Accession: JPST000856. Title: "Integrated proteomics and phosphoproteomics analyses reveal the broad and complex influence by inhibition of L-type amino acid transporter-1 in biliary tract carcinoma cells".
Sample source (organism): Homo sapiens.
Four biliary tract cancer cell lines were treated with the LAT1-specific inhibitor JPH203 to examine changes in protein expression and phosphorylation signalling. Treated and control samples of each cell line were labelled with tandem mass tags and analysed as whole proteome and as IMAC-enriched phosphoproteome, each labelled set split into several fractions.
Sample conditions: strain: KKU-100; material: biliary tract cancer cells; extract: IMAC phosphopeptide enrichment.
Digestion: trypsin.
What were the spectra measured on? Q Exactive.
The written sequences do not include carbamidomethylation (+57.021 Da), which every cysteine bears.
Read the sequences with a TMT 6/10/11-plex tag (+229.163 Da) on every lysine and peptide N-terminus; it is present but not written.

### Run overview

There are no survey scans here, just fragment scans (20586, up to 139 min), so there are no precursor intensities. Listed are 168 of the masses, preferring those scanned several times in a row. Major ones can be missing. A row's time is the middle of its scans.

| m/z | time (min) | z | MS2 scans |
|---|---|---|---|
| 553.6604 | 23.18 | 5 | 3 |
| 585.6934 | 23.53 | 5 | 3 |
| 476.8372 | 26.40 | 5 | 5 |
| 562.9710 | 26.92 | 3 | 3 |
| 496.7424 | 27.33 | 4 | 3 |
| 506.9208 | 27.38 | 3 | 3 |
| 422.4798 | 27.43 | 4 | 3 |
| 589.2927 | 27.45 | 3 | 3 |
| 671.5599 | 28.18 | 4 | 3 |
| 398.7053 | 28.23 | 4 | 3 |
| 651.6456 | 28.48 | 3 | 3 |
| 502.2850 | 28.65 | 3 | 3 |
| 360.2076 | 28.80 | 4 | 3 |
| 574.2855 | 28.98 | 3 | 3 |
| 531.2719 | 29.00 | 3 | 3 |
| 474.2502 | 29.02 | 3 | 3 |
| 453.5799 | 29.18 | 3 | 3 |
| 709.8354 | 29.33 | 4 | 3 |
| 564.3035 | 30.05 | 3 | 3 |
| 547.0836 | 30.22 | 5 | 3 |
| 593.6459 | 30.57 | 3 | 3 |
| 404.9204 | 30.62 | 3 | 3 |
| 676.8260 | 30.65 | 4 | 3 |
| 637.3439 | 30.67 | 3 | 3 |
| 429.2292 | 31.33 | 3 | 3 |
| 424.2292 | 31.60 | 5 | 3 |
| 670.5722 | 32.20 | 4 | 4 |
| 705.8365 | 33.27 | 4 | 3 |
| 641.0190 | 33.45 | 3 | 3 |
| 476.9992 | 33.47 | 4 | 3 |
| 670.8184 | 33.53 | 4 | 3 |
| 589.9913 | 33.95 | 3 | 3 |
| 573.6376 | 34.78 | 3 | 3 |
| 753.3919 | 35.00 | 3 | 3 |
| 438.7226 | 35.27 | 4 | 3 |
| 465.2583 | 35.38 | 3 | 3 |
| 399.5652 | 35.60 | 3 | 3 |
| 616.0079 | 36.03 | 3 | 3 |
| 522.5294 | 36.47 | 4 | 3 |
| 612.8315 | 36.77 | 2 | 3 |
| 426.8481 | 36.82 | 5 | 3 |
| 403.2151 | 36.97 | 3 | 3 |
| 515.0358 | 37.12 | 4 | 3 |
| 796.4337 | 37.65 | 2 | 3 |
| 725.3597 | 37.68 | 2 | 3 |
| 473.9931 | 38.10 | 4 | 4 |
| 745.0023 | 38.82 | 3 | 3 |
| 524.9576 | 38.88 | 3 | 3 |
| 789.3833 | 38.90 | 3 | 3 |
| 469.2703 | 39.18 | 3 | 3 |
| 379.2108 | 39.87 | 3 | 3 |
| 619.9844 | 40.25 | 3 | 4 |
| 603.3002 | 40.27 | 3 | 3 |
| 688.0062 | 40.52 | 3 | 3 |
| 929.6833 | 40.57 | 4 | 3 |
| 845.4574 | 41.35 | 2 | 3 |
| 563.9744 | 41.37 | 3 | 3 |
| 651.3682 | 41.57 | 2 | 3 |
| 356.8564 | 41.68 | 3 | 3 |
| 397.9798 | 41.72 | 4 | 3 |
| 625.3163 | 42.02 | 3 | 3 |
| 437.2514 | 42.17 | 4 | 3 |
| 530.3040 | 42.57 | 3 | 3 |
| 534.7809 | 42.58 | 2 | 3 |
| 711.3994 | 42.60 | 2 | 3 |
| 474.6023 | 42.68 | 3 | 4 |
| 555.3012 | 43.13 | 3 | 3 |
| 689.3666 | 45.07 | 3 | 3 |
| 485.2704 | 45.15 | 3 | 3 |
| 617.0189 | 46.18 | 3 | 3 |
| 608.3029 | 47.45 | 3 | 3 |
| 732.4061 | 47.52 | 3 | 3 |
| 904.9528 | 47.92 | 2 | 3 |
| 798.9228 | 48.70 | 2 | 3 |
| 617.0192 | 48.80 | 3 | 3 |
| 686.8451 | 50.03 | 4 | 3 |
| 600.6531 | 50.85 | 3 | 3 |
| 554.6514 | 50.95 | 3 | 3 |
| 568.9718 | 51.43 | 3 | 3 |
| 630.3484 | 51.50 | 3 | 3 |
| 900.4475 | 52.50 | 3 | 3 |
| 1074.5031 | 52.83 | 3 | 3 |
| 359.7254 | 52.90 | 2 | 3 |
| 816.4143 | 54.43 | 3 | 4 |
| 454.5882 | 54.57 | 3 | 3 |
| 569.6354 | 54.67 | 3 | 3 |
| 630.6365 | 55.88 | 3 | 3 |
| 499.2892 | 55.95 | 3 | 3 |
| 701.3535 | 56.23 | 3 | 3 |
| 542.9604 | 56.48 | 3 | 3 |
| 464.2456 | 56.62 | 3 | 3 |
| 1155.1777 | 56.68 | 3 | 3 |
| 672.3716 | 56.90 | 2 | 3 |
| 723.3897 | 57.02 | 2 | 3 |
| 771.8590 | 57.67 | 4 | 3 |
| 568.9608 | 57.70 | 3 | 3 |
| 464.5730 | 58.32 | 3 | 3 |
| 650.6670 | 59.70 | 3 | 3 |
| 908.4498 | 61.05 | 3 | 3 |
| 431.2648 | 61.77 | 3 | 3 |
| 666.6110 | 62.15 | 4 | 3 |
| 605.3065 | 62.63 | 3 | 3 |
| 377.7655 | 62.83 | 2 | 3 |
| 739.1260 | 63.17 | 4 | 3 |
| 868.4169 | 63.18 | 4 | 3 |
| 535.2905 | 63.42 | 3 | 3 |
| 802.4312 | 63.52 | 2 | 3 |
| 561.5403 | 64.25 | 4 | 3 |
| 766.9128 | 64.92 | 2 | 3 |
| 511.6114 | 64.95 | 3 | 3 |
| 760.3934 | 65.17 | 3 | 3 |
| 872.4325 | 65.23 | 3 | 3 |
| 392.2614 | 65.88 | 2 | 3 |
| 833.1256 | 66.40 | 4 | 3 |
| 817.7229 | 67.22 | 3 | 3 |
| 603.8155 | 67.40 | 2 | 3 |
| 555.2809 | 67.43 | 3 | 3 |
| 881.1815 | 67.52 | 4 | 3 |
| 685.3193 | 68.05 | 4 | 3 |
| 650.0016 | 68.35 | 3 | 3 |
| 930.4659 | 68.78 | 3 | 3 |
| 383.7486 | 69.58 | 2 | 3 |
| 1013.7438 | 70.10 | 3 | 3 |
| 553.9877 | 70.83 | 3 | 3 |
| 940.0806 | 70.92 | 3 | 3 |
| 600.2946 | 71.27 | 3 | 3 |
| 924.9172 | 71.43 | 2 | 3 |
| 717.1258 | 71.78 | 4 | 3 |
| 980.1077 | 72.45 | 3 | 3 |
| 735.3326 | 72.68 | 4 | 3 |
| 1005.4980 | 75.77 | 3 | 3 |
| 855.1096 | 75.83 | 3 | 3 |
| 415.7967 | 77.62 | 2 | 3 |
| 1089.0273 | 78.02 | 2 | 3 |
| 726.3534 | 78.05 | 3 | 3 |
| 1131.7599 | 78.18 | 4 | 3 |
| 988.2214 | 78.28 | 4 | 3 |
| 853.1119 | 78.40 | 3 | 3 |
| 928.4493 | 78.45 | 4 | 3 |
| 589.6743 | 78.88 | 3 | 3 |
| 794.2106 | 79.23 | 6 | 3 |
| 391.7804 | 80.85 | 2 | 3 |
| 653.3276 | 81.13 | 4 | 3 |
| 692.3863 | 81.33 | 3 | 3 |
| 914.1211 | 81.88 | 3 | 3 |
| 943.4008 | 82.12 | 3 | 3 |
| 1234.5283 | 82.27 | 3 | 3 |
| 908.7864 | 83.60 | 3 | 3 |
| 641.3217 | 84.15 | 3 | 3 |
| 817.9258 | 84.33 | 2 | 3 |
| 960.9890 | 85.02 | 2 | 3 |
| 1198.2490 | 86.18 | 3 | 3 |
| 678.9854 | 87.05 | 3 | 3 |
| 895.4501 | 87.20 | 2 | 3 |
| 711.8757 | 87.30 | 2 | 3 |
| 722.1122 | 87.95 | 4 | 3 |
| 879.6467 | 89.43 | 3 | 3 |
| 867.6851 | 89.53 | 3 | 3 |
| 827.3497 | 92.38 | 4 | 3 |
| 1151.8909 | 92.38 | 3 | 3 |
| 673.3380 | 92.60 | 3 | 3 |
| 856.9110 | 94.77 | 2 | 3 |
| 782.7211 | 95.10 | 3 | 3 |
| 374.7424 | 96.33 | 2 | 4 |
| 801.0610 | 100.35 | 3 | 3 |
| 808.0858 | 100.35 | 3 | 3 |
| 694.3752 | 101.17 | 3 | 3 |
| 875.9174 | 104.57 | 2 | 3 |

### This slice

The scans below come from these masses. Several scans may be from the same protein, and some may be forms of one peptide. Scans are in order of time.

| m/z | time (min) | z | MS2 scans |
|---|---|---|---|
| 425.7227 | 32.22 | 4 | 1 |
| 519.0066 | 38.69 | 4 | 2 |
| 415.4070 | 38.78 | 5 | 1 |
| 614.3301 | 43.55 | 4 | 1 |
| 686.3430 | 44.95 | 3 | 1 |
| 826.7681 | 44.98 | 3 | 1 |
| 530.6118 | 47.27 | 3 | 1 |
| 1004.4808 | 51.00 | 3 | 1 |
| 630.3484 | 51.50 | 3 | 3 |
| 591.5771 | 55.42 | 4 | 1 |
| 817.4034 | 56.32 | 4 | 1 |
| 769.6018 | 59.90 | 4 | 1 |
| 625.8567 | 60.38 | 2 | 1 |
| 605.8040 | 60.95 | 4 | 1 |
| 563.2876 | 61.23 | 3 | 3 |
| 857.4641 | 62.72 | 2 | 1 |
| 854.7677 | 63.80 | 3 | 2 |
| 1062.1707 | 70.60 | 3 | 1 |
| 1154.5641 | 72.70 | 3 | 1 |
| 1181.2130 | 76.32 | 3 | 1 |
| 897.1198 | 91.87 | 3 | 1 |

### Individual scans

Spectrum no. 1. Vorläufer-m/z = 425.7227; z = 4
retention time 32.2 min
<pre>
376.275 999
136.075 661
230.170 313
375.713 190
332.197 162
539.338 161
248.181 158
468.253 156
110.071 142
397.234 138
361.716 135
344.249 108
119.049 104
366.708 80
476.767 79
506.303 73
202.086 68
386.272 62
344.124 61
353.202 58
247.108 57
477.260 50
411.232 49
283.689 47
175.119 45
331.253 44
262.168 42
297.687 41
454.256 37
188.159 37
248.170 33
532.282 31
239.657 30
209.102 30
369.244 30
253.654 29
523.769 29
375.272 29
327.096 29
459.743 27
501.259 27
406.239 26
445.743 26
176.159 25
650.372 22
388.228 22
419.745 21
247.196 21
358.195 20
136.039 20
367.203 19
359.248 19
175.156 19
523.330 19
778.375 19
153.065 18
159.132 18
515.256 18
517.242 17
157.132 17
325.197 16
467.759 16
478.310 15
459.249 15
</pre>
Best hit: RHAS(ph)SANQYK
Probability: 90%
Next best: RHASS(ph)ANQYK, probability 5%
Peak annotations (top candidate):
376.275	y1
136.075	Imm-Y
230.170	cleaved tag
375.713	b5-H3PO4²⁺
332.197	b4-H3PO4²⁺
539.338	y2
468.253	b7-H3PO4²⁺
110.071	Imm-H
506.303	b2-NH3
386.272	b1
411.232	b6-H3PO4²⁺
262.168	b2²⁺
297.687	b3²⁺
532.282	b8-H3PO4²⁺
209.102	int. HA
253.654	b2-NH3²⁺
650.372	y3-NH3
359.248	y1-NH3
523.330	b2
517.242	b7²⁺

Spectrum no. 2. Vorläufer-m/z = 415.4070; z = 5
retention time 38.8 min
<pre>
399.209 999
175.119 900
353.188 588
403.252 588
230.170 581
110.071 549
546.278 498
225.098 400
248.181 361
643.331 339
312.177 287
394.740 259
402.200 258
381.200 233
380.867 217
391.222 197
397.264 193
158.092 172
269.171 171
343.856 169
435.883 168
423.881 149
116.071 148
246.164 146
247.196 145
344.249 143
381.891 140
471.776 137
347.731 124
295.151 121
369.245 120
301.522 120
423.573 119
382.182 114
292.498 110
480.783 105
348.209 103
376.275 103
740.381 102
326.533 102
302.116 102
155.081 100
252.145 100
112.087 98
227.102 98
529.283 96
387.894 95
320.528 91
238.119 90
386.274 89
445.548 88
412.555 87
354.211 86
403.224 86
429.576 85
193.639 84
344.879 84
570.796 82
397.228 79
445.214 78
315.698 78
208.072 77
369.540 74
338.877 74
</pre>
Best hit: RPPRS(ph)PGM(ox)EPPFSHR
Probability: 99%
Peak annotations:
399.209	y3
175.119	y1
353.188	b7³⁺
403.252	b5-H3PO4²⁺
230.170	cleaved tag
110.071	Imm-H
546.278	y4
225.098	int. SH
643.331	y5
312.177	y2
402.200	b8³⁺
381.200	y3-H2O
158.092	y1-NH3
246.164	b4³⁺
295.151	y2-NH3
382.182	y3-NH3
740.381	y6
302.116	int. PGM(ox)
155.081	int. PG
112.087	Imm-R-NH3
227.102	int. EP
529.283	b7²⁺
386.274	b1
445.548	b9³⁺ isotope
193.639	b1²⁺
445.214	b9³⁺

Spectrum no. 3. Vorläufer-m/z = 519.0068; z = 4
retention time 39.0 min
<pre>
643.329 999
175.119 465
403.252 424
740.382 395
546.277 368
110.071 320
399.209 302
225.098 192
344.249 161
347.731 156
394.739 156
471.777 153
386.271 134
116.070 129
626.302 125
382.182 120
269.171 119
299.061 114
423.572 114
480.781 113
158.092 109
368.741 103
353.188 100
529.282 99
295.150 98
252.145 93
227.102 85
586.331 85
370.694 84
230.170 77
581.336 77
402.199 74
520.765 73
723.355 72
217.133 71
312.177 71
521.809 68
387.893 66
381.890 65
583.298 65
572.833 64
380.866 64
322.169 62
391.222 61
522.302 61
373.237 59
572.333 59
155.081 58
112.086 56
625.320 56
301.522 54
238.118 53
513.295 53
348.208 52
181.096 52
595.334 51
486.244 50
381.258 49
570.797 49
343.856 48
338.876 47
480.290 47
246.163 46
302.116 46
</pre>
The same neutral mass as scan 2, in a different charge state and at about the same time. The peaks in common include that scan's b7³⁺, b8³⁺, y1, y2, y3, y4, y5 and y6.
Best hit: RPPRS(ph)PGM(ox)EPPFSHR
Probability: 99%
Peak annotations:
643.329	y5
175.119	y1
403.252	b5-H3PO4²⁺
740.382	y6
546.277	y4
110.071	Imm-H
399.209	y3
225.098	int. SH
386.271	b1
626.302	y5-NH3
382.182	y3-NH3
158.092	y1-NH3
368.741	b4²⁺
353.188	b7³⁺
529.282	b7²⁺
295.150	y2-NH3
227.102	int. EP
370.694	y6²⁺
230.170	cleaved tag
402.199	b8³⁺
520.765	b7-NH3²⁺
723.355	y6-NH3
312.177	y2
322.169	y5²⁺
155.081	int. PG
112.086	Imm-R-NH3
625.320	y5-H2O
480.290	b7-H3PO4²⁺
246.163	b4³⁺
302.116	int. PGM(ox)

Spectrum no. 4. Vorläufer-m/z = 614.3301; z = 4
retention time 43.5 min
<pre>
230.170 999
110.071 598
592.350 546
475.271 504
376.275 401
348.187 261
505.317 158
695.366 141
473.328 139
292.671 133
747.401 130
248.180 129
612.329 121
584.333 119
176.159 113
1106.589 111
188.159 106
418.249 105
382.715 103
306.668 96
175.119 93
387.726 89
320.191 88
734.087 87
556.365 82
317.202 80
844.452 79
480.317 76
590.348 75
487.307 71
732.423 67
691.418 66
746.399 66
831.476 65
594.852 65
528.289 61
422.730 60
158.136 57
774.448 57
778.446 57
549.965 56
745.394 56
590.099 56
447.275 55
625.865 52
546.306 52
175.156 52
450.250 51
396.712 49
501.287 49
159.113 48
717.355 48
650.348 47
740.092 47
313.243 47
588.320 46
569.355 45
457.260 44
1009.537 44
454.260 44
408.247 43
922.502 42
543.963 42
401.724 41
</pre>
Best hit: STGHT(ph)PTKPSGSSVSEK
Probability: 90%
Peak annotations:
230.170	cleaved tag
110.071	Imm-H
592.350	y3
475.271	b3
376.275	y1
348.187	b5-H3PO4²⁺
505.317	y2
695.366	b5-H3PO4
612.329	b4
584.333	a4
1106.589	y9
418.249	b2
306.668	b4²⁺
556.365	int. PTK
317.202	b1
487.307	y2-H2O
732.423	y10²⁺
691.418	y4
831.476	y12²⁺
778.446	y5
447.275	a3
625.865	b8-H3PO4²⁺
396.712	b6-H3PO4²⁺
457.260	b3-H2O
1009.537	y8
922.502	y7

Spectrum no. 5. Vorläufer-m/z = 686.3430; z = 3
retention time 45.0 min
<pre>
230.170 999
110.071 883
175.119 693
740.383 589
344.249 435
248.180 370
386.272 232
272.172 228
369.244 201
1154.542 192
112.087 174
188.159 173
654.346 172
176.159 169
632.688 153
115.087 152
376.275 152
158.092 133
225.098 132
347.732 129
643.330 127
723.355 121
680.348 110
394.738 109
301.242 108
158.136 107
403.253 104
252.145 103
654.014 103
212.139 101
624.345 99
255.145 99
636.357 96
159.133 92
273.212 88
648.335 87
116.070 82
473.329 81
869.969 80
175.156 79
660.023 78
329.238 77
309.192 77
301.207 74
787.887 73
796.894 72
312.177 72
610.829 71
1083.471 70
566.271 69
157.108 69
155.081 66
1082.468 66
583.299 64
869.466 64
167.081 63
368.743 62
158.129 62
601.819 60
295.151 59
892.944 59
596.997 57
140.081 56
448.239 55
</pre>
Against scan 3, the neutral mass is about 15.99 Da lighter. Recurring here: that scan's b1, b4²⁺, y1, y2, y5 and y6.
Best hit: RPPRS(ph)PGMEPPFSHR
Probability: 99%
Peak annotations:
230.170	cleaved tag
110.071	Imm-H
175.119	y1
740.383	y6
386.272	b1
1154.542	y10
112.087	Imm-R-NH3
158.092	y1-NH3
643.330	y5
723.355	y6-NH3
403.253	b5-H3PO4²⁺
312.177	y2
566.271	int. PPFSH
157.108	y1-H2O
368.743	b4²⁺
295.151	y2-NH3

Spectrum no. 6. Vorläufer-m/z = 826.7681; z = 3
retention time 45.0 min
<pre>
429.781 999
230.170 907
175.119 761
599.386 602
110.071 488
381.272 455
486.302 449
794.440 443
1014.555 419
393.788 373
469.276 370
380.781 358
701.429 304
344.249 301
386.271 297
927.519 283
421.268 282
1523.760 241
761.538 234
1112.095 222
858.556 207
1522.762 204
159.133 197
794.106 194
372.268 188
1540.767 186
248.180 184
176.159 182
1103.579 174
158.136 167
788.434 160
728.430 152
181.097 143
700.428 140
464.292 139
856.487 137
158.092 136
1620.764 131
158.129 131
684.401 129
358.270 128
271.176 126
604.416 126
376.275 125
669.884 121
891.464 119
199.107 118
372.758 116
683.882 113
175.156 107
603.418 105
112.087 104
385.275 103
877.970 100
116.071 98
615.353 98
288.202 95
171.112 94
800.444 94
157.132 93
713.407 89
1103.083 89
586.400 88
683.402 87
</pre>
Best hit: RKN(deam)S(ph)TGSGHSAQELPTIR
Probability: 90%
Peak annotations:
429.781	b3²⁺
230.170	cleaved tag
175.119	y1
599.386	y5
110.071	Imm-H
486.302	y4
794.440	prec-H3PO4³⁺ isotope
1014.555	y9
469.276	y4-NH3
386.271	b1
927.519	y8
421.268	b3-NH3²⁺
1523.760	y15-H3PO4 isotope
858.556	b3
1522.762	y15-H3PO4
794.106	prec-H3PO4³⁺
372.268	b2²⁺
728.430	y6
181.097	int. PT-H2O
464.292	b4-H3PO4²⁺
856.487	y7
158.092	y1-NH3
271.176	y2-NH3
891.464	b13-H3PO4²⁺
199.107	int. PT
683.882	b9-H3PO4²⁺
112.087	Imm-R-NH3
615.353	b8-H3PO4²⁺
288.202	y2
171.112	int. PT-CO

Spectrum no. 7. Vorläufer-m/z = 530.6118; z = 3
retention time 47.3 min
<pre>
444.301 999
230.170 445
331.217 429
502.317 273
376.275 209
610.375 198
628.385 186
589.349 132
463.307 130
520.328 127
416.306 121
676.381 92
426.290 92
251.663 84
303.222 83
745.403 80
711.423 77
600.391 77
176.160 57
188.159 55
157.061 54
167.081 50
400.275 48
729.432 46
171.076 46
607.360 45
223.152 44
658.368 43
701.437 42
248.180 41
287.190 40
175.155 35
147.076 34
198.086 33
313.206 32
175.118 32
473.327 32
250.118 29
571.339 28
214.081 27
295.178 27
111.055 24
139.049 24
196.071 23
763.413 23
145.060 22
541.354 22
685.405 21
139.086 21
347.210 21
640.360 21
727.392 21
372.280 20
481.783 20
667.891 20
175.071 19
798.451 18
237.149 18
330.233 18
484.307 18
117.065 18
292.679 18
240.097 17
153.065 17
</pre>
Best hit: TLPSTSS(ph)SGSK
Probability: 50%
Next best: TLPSTSSS(ph)GSK, probability 30%; TLPSTS(ph)SSGSK, probability 15%
Peak annotations (top candidate):
444.301	b2
230.170	cleaved tag
331.217	b1
502.317	y3-H2O
376.275	y1
610.375	b4-H2O
628.385	b4
589.349	y4-H2O
463.307	y2
520.328	y3
416.306	a2
676.381	y5-H3PO4
426.290	b2-H2O
251.663	y3-H2O²⁺
303.222	a1
711.423	b5-H2O
600.391	a4
729.432	b5
607.360	y4
223.152	y2-H2O²⁺
701.437	a5
295.178	y4-H2O²⁺
763.413	y6-H3PO4
145.060	int. SG
541.354	b3
798.451	b6-H2O
117.065	int. SG-CO

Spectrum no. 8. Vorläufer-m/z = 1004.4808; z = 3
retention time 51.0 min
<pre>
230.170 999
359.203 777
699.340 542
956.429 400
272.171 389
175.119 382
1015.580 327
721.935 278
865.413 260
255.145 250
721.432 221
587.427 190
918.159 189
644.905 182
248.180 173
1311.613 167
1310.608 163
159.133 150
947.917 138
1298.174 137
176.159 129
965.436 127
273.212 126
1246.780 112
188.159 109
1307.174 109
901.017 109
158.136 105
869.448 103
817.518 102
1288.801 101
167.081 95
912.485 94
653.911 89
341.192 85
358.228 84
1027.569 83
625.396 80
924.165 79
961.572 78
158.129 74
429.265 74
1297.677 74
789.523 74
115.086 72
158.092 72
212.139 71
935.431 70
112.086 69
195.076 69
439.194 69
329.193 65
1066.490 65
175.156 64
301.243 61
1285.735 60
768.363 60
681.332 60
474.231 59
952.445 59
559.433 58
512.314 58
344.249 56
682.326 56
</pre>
Best hit: KTEM(ox)DKS(ph)PFNSPS(ph)PQDSPR
Probability: 95%
Peak annotations:
230.170	cleaved tag
359.203	y3
699.340	y6
272.171	y2
175.119	y1
1015.580	b5-CH4SO
865.413	y8-H3PO4
255.145	y2-NH3
587.427	b1
1311.613	y12-H3PO4 isotope
1310.608	y12-H3PO4
817.518	b3
341.192	y3-H2O
789.523	a3
158.092	y1-NH3
112.086	Imm-R-NH3
1066.490	y10-H3PO4
768.363	y7-H3PO4
681.332	y6-H2O
474.231	y4
952.445	y9-H3PO4
559.433	a1

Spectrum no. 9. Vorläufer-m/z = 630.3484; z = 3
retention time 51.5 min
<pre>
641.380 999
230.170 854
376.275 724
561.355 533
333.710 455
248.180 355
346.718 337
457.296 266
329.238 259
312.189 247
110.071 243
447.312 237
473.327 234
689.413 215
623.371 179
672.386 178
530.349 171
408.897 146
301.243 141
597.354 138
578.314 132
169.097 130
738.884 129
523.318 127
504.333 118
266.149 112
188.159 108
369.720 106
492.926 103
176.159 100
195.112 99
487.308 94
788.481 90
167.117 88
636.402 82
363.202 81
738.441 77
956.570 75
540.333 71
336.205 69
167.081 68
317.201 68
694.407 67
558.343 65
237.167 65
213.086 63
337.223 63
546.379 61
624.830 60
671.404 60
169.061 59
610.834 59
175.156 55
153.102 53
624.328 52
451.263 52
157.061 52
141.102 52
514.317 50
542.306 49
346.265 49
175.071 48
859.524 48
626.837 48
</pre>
Best hit: VQTT(ph)PPPAVQGQK
Probability: 98%
Peak annotations:
641.380	b4-H3PO4
230.170	cleaved tag
376.275	y1
561.355	y3
457.296	b2
329.238	b1
689.413	y4
672.386	y4-NH3
530.349	a3
301.243	a1
169.097	int. PA
504.333	y2
266.149	int. PPA
195.112	int. PP
487.308	y2-NH3
788.481	y5
167.117	int. PP-CO
363.202	int. PPPA
956.570	y7
540.333	b3-H2O
558.343	b3
671.404	y4-H2O
141.102	int. PA-CO
859.524	y6

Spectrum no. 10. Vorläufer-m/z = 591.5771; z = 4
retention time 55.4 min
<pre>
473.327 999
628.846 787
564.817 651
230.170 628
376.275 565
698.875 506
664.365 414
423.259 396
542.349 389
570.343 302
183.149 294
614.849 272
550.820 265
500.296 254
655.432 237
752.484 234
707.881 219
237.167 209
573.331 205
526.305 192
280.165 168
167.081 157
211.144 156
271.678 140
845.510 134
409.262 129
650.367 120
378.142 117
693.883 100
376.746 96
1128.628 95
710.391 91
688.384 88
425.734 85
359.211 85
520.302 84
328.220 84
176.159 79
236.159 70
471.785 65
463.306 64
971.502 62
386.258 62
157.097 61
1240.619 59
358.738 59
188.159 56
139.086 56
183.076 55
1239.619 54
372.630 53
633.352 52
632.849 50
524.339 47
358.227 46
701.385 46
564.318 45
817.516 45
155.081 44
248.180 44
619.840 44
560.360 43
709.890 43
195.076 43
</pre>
Best hit: EKEPGEQASVPLS(ph)PK
Probability: 99%
Peak annotations:
473.327	y2
628.846	b7²⁺
564.817	b6²⁺
230.170	cleaved tag
376.275	y1
698.875	b9-H2O²⁺
664.365	b8²⁺
423.259	b3²⁺
542.349	y3-H3PO4
183.149	int. PL-CO
500.296	b5²⁺
655.432	y4-H3PO4
752.484	y5-H3PO4
707.881	b9²⁺
237.167	y2²⁺
211.144	int. PL
271.678	y3-H3PO4²⁺
845.510	b3
378.142	int. PLS(ph)
376.746	y5-H3PO4²⁺
1128.628	b6
425.734	y5²⁺
359.211	b1
328.220	y4-H3PO4²⁺
471.785	b4²⁺
358.738	b2²⁺
817.516	a3
155.081	int. PG
619.840	b7-H2O²⁺

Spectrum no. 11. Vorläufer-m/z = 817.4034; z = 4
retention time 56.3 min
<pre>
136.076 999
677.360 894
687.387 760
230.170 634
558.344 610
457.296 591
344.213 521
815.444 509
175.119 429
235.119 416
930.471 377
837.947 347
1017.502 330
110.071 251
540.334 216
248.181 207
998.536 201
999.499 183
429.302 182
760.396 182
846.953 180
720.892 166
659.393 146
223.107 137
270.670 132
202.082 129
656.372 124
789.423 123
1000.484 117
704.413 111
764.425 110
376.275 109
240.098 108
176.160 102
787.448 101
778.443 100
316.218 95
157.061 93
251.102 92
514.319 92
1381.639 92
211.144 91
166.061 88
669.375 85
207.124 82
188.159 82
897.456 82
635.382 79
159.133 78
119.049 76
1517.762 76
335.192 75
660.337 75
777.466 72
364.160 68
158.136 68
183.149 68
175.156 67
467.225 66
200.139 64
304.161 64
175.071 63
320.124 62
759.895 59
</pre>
Best hit: NLTEQNSYSNIPHEGKHT(ph)PLYER isolated at M+1
Probability: 99%
Peak annotations:
136.076	Imm-Y
677.360	y5
687.387	b4
230.170	cleaved tag
558.344	b3
457.296	b2
344.213	b1
815.444	b5
175.119	y1
235.119	int. PH
837.947	y12-H3PO4²⁺
110.071	Imm-H
540.334	b3-H2O
999.499	b7-NH3
429.302	a2
760.396	y6-H3PO4
720.892	y10-H3PO4²⁺
659.393	a4
223.107	int. SY-CO
202.082	int. NS
656.372	y9-H3PO4²⁺
789.423	y11-H3PO4²⁺
787.448	a5
778.443	int. PHEGK
316.218	a1
251.102	int. SY
211.144	int. IP
669.375	b4-H2O
207.124	int. PH-CO
897.456	y7-H3PO4
660.337	y5-NH3
364.160	int. PHE
183.149	int. IP-CO
467.225	y3
304.161	y2

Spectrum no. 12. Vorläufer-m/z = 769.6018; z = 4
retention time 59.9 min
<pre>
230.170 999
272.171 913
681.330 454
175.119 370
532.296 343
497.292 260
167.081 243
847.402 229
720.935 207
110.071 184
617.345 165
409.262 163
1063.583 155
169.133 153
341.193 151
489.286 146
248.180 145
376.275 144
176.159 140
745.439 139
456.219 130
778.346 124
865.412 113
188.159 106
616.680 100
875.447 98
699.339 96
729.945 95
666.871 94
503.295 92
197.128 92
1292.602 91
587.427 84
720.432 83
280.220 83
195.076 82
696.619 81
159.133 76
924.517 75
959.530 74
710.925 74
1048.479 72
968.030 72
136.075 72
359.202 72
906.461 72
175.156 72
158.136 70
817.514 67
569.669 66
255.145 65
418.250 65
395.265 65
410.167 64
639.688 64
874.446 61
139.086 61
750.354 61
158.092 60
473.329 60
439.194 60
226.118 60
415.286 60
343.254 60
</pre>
Best hit: no peptide assigned

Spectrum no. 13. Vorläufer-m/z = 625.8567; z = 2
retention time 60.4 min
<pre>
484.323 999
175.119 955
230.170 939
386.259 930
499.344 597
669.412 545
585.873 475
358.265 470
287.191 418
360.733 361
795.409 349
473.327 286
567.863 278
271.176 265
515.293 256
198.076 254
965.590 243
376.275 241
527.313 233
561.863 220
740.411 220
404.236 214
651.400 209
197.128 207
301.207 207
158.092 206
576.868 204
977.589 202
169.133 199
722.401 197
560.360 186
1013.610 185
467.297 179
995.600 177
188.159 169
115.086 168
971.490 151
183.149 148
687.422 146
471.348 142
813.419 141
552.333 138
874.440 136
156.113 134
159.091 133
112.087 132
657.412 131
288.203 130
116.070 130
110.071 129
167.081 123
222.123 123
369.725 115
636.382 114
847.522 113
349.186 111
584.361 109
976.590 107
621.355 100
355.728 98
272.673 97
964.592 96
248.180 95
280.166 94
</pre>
Best hit: GVIST(ph)PVIR
Probability: 90%
Next best: GVIS(ph)TPVIR, probability 10%
Peak annotations (top candidate):
484.323	y4
175.119	y1
230.170	cleaved tag
386.259	b2
499.344	b3
669.412	b5-H3PO4
358.265	a2
287.191	b1
271.176	y2-NH3
158.092	y1-NH3
576.868	prec-H3PO4²⁺
467.297	y4-NH3
471.348	a3
112.087	Imm-R-NH3
288.203	y2

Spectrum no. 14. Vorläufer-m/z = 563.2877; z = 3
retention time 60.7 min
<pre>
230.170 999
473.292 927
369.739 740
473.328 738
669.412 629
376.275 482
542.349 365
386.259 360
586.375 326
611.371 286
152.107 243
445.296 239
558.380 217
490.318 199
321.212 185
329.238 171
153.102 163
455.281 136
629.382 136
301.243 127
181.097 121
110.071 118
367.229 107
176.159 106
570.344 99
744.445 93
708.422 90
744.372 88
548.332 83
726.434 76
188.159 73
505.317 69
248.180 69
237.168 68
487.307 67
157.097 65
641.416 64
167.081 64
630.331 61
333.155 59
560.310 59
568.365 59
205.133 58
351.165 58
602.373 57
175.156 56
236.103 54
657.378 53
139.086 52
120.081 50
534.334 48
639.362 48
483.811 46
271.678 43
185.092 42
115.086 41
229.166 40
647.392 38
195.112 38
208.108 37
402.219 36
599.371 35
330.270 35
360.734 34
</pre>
Best hit: VGSLT(ph)PPSS(ph)PK
Probability: 98%
Peak annotations:
230.170	cleaved tag
473.292	b3
473.328	y2
669.412	b5-H3PO4
376.275	y1
542.349	y3-H3PO4
386.259	b2
586.375	b4
445.296	a3
558.380	a4
329.238	b1
455.281	b3-H2O
629.382	y4-H3PO4
301.243	a1
726.434	y5-H3PO4
237.168	y2²⁺
157.097	int. PS-CO
167.081	int. PS-H2O
568.365	b4-H2O
271.678	y3-H3PO4²⁺
185.092	int. PS
195.112	int. PP

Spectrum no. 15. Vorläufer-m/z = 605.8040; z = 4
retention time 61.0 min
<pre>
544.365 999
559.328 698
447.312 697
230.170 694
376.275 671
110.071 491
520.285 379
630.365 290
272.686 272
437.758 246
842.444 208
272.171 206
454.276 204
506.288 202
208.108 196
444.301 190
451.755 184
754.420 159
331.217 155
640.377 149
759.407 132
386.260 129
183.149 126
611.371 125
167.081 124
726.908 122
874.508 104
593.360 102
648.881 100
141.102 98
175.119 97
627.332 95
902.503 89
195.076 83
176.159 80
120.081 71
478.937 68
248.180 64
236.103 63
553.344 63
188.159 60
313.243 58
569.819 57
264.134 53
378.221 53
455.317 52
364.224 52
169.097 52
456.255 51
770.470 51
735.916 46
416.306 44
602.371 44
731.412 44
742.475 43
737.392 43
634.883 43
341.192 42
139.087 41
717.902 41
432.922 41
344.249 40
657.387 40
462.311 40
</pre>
Best hit: no confident match

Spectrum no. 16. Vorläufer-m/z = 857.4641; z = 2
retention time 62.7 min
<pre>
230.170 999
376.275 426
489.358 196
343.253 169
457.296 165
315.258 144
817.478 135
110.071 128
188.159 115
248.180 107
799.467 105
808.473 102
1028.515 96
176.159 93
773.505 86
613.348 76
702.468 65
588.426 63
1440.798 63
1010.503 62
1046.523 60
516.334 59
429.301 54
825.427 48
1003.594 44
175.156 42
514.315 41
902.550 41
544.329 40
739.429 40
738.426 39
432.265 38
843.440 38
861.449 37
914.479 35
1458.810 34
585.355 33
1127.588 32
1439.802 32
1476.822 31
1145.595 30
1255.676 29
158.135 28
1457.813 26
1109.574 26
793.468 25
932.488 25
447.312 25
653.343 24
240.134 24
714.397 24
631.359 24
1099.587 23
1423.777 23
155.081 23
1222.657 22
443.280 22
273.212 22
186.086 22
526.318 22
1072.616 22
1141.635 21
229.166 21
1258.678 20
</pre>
Best hit: LNSS(ph)TEANVIK
Probability: 70%
Next best: LNSST(ph)EANVIK, probability 25%
Peak annotations (top candidate):
230.170	cleaved tag
376.275	y1
489.358	y2
343.253	b1
457.296	b2
315.258	a1
808.473	prec-H3PO4²⁺
1028.515	b8-H3PO4
773.505	y5
613.348	b4-H3PO4
702.468	y4
588.426	y3
516.334	a3
429.301	a2
1003.594	y7
902.550	y6
544.329	b3
843.440	b6-H3PO4
914.479	b7-H3PO4
1127.588	b9-H3PO4
714.397	b5-H3PO4
186.086	int. AN
526.318	b3-H2O
1072.616	y8-H3PO4

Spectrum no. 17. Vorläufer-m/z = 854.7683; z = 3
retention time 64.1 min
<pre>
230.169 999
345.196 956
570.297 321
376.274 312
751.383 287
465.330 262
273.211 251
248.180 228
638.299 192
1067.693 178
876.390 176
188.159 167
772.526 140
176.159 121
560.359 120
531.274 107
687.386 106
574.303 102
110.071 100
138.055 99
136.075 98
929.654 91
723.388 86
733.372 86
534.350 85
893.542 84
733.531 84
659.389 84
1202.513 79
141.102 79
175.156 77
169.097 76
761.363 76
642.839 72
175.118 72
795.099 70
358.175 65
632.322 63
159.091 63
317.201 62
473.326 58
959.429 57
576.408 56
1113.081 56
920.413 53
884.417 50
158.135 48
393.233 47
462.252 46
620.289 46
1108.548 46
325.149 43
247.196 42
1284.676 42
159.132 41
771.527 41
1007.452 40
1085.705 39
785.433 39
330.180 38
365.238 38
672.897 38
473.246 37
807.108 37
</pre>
Best hit: N(deam)WT(ph)EDM(ox)EGGISSPVKK
Probability: 35%
Next best: another sequence or form, probability 65%
Peak annotations:
230.169	cleaved tag
345.196	b1
376.274	y1
465.330	y4²⁺
531.274	b2
929.654	y4
733.531	y2
159.091	Imm-W
317.201	a1
1085.705	y6-H2O

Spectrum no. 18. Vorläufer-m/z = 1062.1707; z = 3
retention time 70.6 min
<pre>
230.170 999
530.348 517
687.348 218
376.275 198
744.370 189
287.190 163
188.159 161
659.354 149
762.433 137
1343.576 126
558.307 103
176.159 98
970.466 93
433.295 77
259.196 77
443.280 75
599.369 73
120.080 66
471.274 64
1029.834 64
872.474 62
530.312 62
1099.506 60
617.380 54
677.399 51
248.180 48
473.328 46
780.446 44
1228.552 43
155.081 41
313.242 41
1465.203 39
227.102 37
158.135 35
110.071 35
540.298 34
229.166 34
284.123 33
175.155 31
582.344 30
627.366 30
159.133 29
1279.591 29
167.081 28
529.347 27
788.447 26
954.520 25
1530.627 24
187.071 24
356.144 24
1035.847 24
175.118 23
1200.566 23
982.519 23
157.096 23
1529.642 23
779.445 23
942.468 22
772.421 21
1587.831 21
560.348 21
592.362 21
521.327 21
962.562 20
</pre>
Best hit: GPSSEGPEEEDGEGFS(ph)FKYSPGK
Probability: 50%
Next best: GPSSEGPEEEDGEGFSFKYS(ph)PGK, probability 45%
Peak annotations (top candidate):
230.170	cleaved tag
530.348	y3
687.348	b5
376.275	y1
744.370	b6
287.190	b1
659.354	a5
762.433	y5-H2O
1343.576	b11
558.307	b4
970.466	b8
433.295	y2
259.196	a1
443.280	a3
599.369	y4-H2O
120.080	Imm-F
471.274	b3
872.474	y12-H3PO4²⁺
530.312	a4
1099.506	b9
617.380	y4
677.399	y8-H3PO4²⁺
780.446	y5
1228.552	b10
155.081	int. GP
227.102	int. PE
540.298	b4-H2O
284.123	int. EGP
187.071	int. EG
356.144	int. PEE
1529.642	b13
779.445	y10-H3PO4²⁺
942.468	a8
560.348	y6-H2O²⁺
521.327	int. KY

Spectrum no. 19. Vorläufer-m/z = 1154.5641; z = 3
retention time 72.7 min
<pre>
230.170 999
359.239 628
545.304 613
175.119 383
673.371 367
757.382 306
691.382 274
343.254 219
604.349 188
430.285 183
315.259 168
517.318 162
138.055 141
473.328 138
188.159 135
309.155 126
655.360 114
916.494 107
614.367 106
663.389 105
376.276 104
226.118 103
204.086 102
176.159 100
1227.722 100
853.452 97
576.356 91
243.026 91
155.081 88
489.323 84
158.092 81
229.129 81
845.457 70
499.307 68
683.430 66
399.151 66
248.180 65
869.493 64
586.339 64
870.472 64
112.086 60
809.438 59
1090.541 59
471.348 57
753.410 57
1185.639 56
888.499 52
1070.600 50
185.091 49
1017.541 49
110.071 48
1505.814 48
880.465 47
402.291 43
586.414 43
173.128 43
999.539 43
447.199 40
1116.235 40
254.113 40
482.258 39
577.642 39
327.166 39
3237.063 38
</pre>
Best hit: LSSSSPGATVS(ph)PSSSDAEYDKLPDADLAR
Probability: 65%
Next best: LSSSSPGATVSPSSS(ph)DAEYDKLPDADLAR, probability 10%; LSSSSPGATVSPSS(ph)SDAEYDKLPDADLAR, probability 10%; LSSSSPGATVSPS(ph)SSDAEYDKLPDADLAR, probability 10%
Peak annotations (top candidate):
230.170	cleaved tag
359.239	y3
545.304	y5
175.119	y1
673.371	b5-H2O
757.382	y7
691.382	b5
343.254	b1
604.349	b4
430.285	b2
315.259	a1
517.318	b3
916.494	b8
614.367	y9²⁺
663.389	a5
226.118	int. PGA
1227.722	y9
853.452	y13²⁺
576.356	a4
155.081	int. PG
489.323	a3
158.092	y1-NH3
229.129	y2-NH3
845.457	b7
499.307	b3-H2O
683.430	int. DKLP
399.151	int. PDAD
586.339	b4-H2O
870.472	y8
112.086	Imm-R-NH3
471.348	int. KL
753.410	y11²⁺
1185.639	b11-H3PO4
888.499	a8
185.091	int. SP
1017.541	b9
1505.814	y11
402.291	a2
327.166	int. PGAT

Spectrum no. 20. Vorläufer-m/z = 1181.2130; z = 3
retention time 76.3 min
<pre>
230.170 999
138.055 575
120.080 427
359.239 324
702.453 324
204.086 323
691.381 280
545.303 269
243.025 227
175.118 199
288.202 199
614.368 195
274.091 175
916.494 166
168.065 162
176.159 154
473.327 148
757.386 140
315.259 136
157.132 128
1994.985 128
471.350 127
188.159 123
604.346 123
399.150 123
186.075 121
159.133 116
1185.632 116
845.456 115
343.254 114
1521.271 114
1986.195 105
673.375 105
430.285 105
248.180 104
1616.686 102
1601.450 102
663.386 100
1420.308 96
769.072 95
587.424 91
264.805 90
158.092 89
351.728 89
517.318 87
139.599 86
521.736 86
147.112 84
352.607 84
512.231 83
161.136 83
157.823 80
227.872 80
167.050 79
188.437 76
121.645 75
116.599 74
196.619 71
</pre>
Best hit: LSSSSPGATVS(ph)PS(ph)SSDAEYDKLPDADLAR
Probability: 55%
Next best: LSSSSPGAT(ph)VSPS(ph)SSDAEYDKLPDADLAR, probability 15%; LSSSSPGATVS(ph)PSSS(ph)DAEYDKLPDADLAR, probability 5%; LSSSSPGATVS(ph)PSS(ph)SDAEYDKLPDADLAR, probability 5%; another sequence or form, probability 20%
Peak annotations (top candidate):
230.170	cleaved tag
359.239	y3
691.381	b5
545.303	y5
175.118	y1
614.368	y9²⁺
916.494	b8
757.386	y7
315.259	a1
1994.985	y16
604.346	b4
399.150	int. PDAD
1185.632	b11-H3PO4
845.456	b7
343.254	b1
673.375	b5-H2O
430.285	b2
1616.686	b14-H2O
663.386	a5
158.092	y1-NH3
517.318	b3
512.231	int. PDADL

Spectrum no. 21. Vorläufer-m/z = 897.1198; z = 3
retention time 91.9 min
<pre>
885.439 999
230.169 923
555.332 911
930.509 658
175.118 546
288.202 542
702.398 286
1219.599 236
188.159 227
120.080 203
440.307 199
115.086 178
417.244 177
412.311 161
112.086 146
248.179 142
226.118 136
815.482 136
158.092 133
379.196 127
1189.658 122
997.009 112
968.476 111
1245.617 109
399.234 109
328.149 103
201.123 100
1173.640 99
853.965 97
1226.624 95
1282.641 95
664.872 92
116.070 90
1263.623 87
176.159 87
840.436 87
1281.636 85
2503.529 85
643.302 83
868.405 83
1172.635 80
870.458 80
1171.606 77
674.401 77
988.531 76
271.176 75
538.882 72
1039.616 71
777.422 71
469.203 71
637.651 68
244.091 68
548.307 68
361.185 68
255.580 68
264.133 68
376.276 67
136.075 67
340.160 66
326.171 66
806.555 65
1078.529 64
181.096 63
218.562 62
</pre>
Best hit: PLDFLDLERPPTT(ph)PQNEEIR
Probability: 95%
Peak annotations:
885.439	y7
230.169	cleaved tag
555.332	b3
930.509	b6
175.118	y1
288.202	y2
702.398	b4
120.080	Imm-F
440.307	b2
417.244	y3
412.311	a2
112.086	Imm-R-NH3
226.118	int. PQ
815.482	b5
158.092	y1-NH3
968.476	y8-H3PO4
399.234	y3-H2O
1173.640	b8 isotope
853.965	b13-H3PO4²⁺
664.872	b9²⁺
1263.623	y11-H3PO4
643.302	y5-NH3
868.405	y7-NH3
1172.635	b8
674.401	a4
271.176	y2-NH3
469.203	int. PQNE
244.091	int. NE
340.160	int. PQN

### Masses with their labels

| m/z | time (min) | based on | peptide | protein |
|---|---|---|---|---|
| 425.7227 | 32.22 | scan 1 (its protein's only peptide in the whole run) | RHAS(ph)SANQYK (site uncertain) | AFAP1L1 (rests on one peptide) |
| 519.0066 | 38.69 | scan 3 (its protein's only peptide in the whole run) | RPPRS(ph)PGM(ox)EPPFSHR | TEP1 (rests on one peptide) |
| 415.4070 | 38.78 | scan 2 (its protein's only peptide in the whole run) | RPPRS(ph)PGM(ox)EPPFSHR | TEP1 (rests on one peptide) |
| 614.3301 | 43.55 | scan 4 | STGHT(ph)PTKPSGSSVSEK | NCOA7 |
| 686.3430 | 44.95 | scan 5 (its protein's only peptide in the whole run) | RPPRS(ph)PGMEPPFSHR | TEP1 (rests on one peptide) |
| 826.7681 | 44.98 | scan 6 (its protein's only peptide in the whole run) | RKN(deam)S(ph)TGSGHSAQELPTIR | URI1 (rests on one peptide) |
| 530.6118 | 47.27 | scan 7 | TLPSTSS(ph)SGSK (site uncertain) | NFIC |
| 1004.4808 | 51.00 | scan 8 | KTEM(ox)DKS(ph)PFNSPS(ph)PQDSPR | NFIC |
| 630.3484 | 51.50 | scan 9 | VQTT(ph)PPPAVQGQK | AAK1 |
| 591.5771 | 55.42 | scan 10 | EKEPGEQASVPLS(ph)PK | HTT |
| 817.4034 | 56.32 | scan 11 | NLTEQNSYSNIPHEGKHT(ph)PLYER isolated at M+1 | FAM120A (or a close relative) |
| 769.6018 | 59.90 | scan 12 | unknown | - |
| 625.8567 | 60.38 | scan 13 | GVIST(ph)PVIR (site uncertain) | FAM120A |
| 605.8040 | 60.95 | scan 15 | unknown | - |
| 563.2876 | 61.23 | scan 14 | VGSLT(ph)PPSS(ph)PK | AAK1 |
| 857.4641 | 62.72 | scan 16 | LNSS(ph)TEANVIK (site uncertain) | NCOA7 |
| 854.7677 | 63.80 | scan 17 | N(deam)WT(ph)EDM(ox)EGGISSPVKK (only a guess) | NFIC, if the peptide is right |
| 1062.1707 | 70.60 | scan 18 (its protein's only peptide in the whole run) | GPSSEGPEEEDGEGFS(ph)FKYSPGK (site uncertain) | MXRA7 (rests on one peptide) |
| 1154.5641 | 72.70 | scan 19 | LSSSSPGATVS(ph)PSSSDAEYDKLPDADLAR (site uncertain) | NCOA7 |
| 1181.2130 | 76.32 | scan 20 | LSSSSPGATVS(ph)PS(ph)SSDAEYDKLPDADLAR (site uncertain) | NCOA7 |
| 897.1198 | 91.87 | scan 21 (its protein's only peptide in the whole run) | PLDFLDLERPPTT(ph)PQNEEIR | MFF (rests on one peptide) |

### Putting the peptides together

- Scans 4, 16, 19 and 20: 3 peptides of Nuclear receptor coactivator 7 (NCOA7, Q8NI08). These scans cover residues 169-197, 354-370 and 593-603 of its 942 residues.
- Scans 7 and 8: 2 peptides of Nuclear factor 1 C-type (NFIC, P08651). These scans cover residues 270-280 and 327-345 of its 508 residues. Scan 17 may belong here too.
- Scans 9 and 14: 2 peptides of AP2-associated protein kinase 1 (AAK1, Q2M2I8). These scans cover residues 603-626 of its 961 residues.
- Scans 11 and 13: 2 peptides of Constitutive coactivator of PPAR-gamma-like protein 1 (FAM120A, Q9NZB2). These scans cover residues 411-433 and 987-995 of its 1118 residues. 1 of the peptides could also come from a close relative.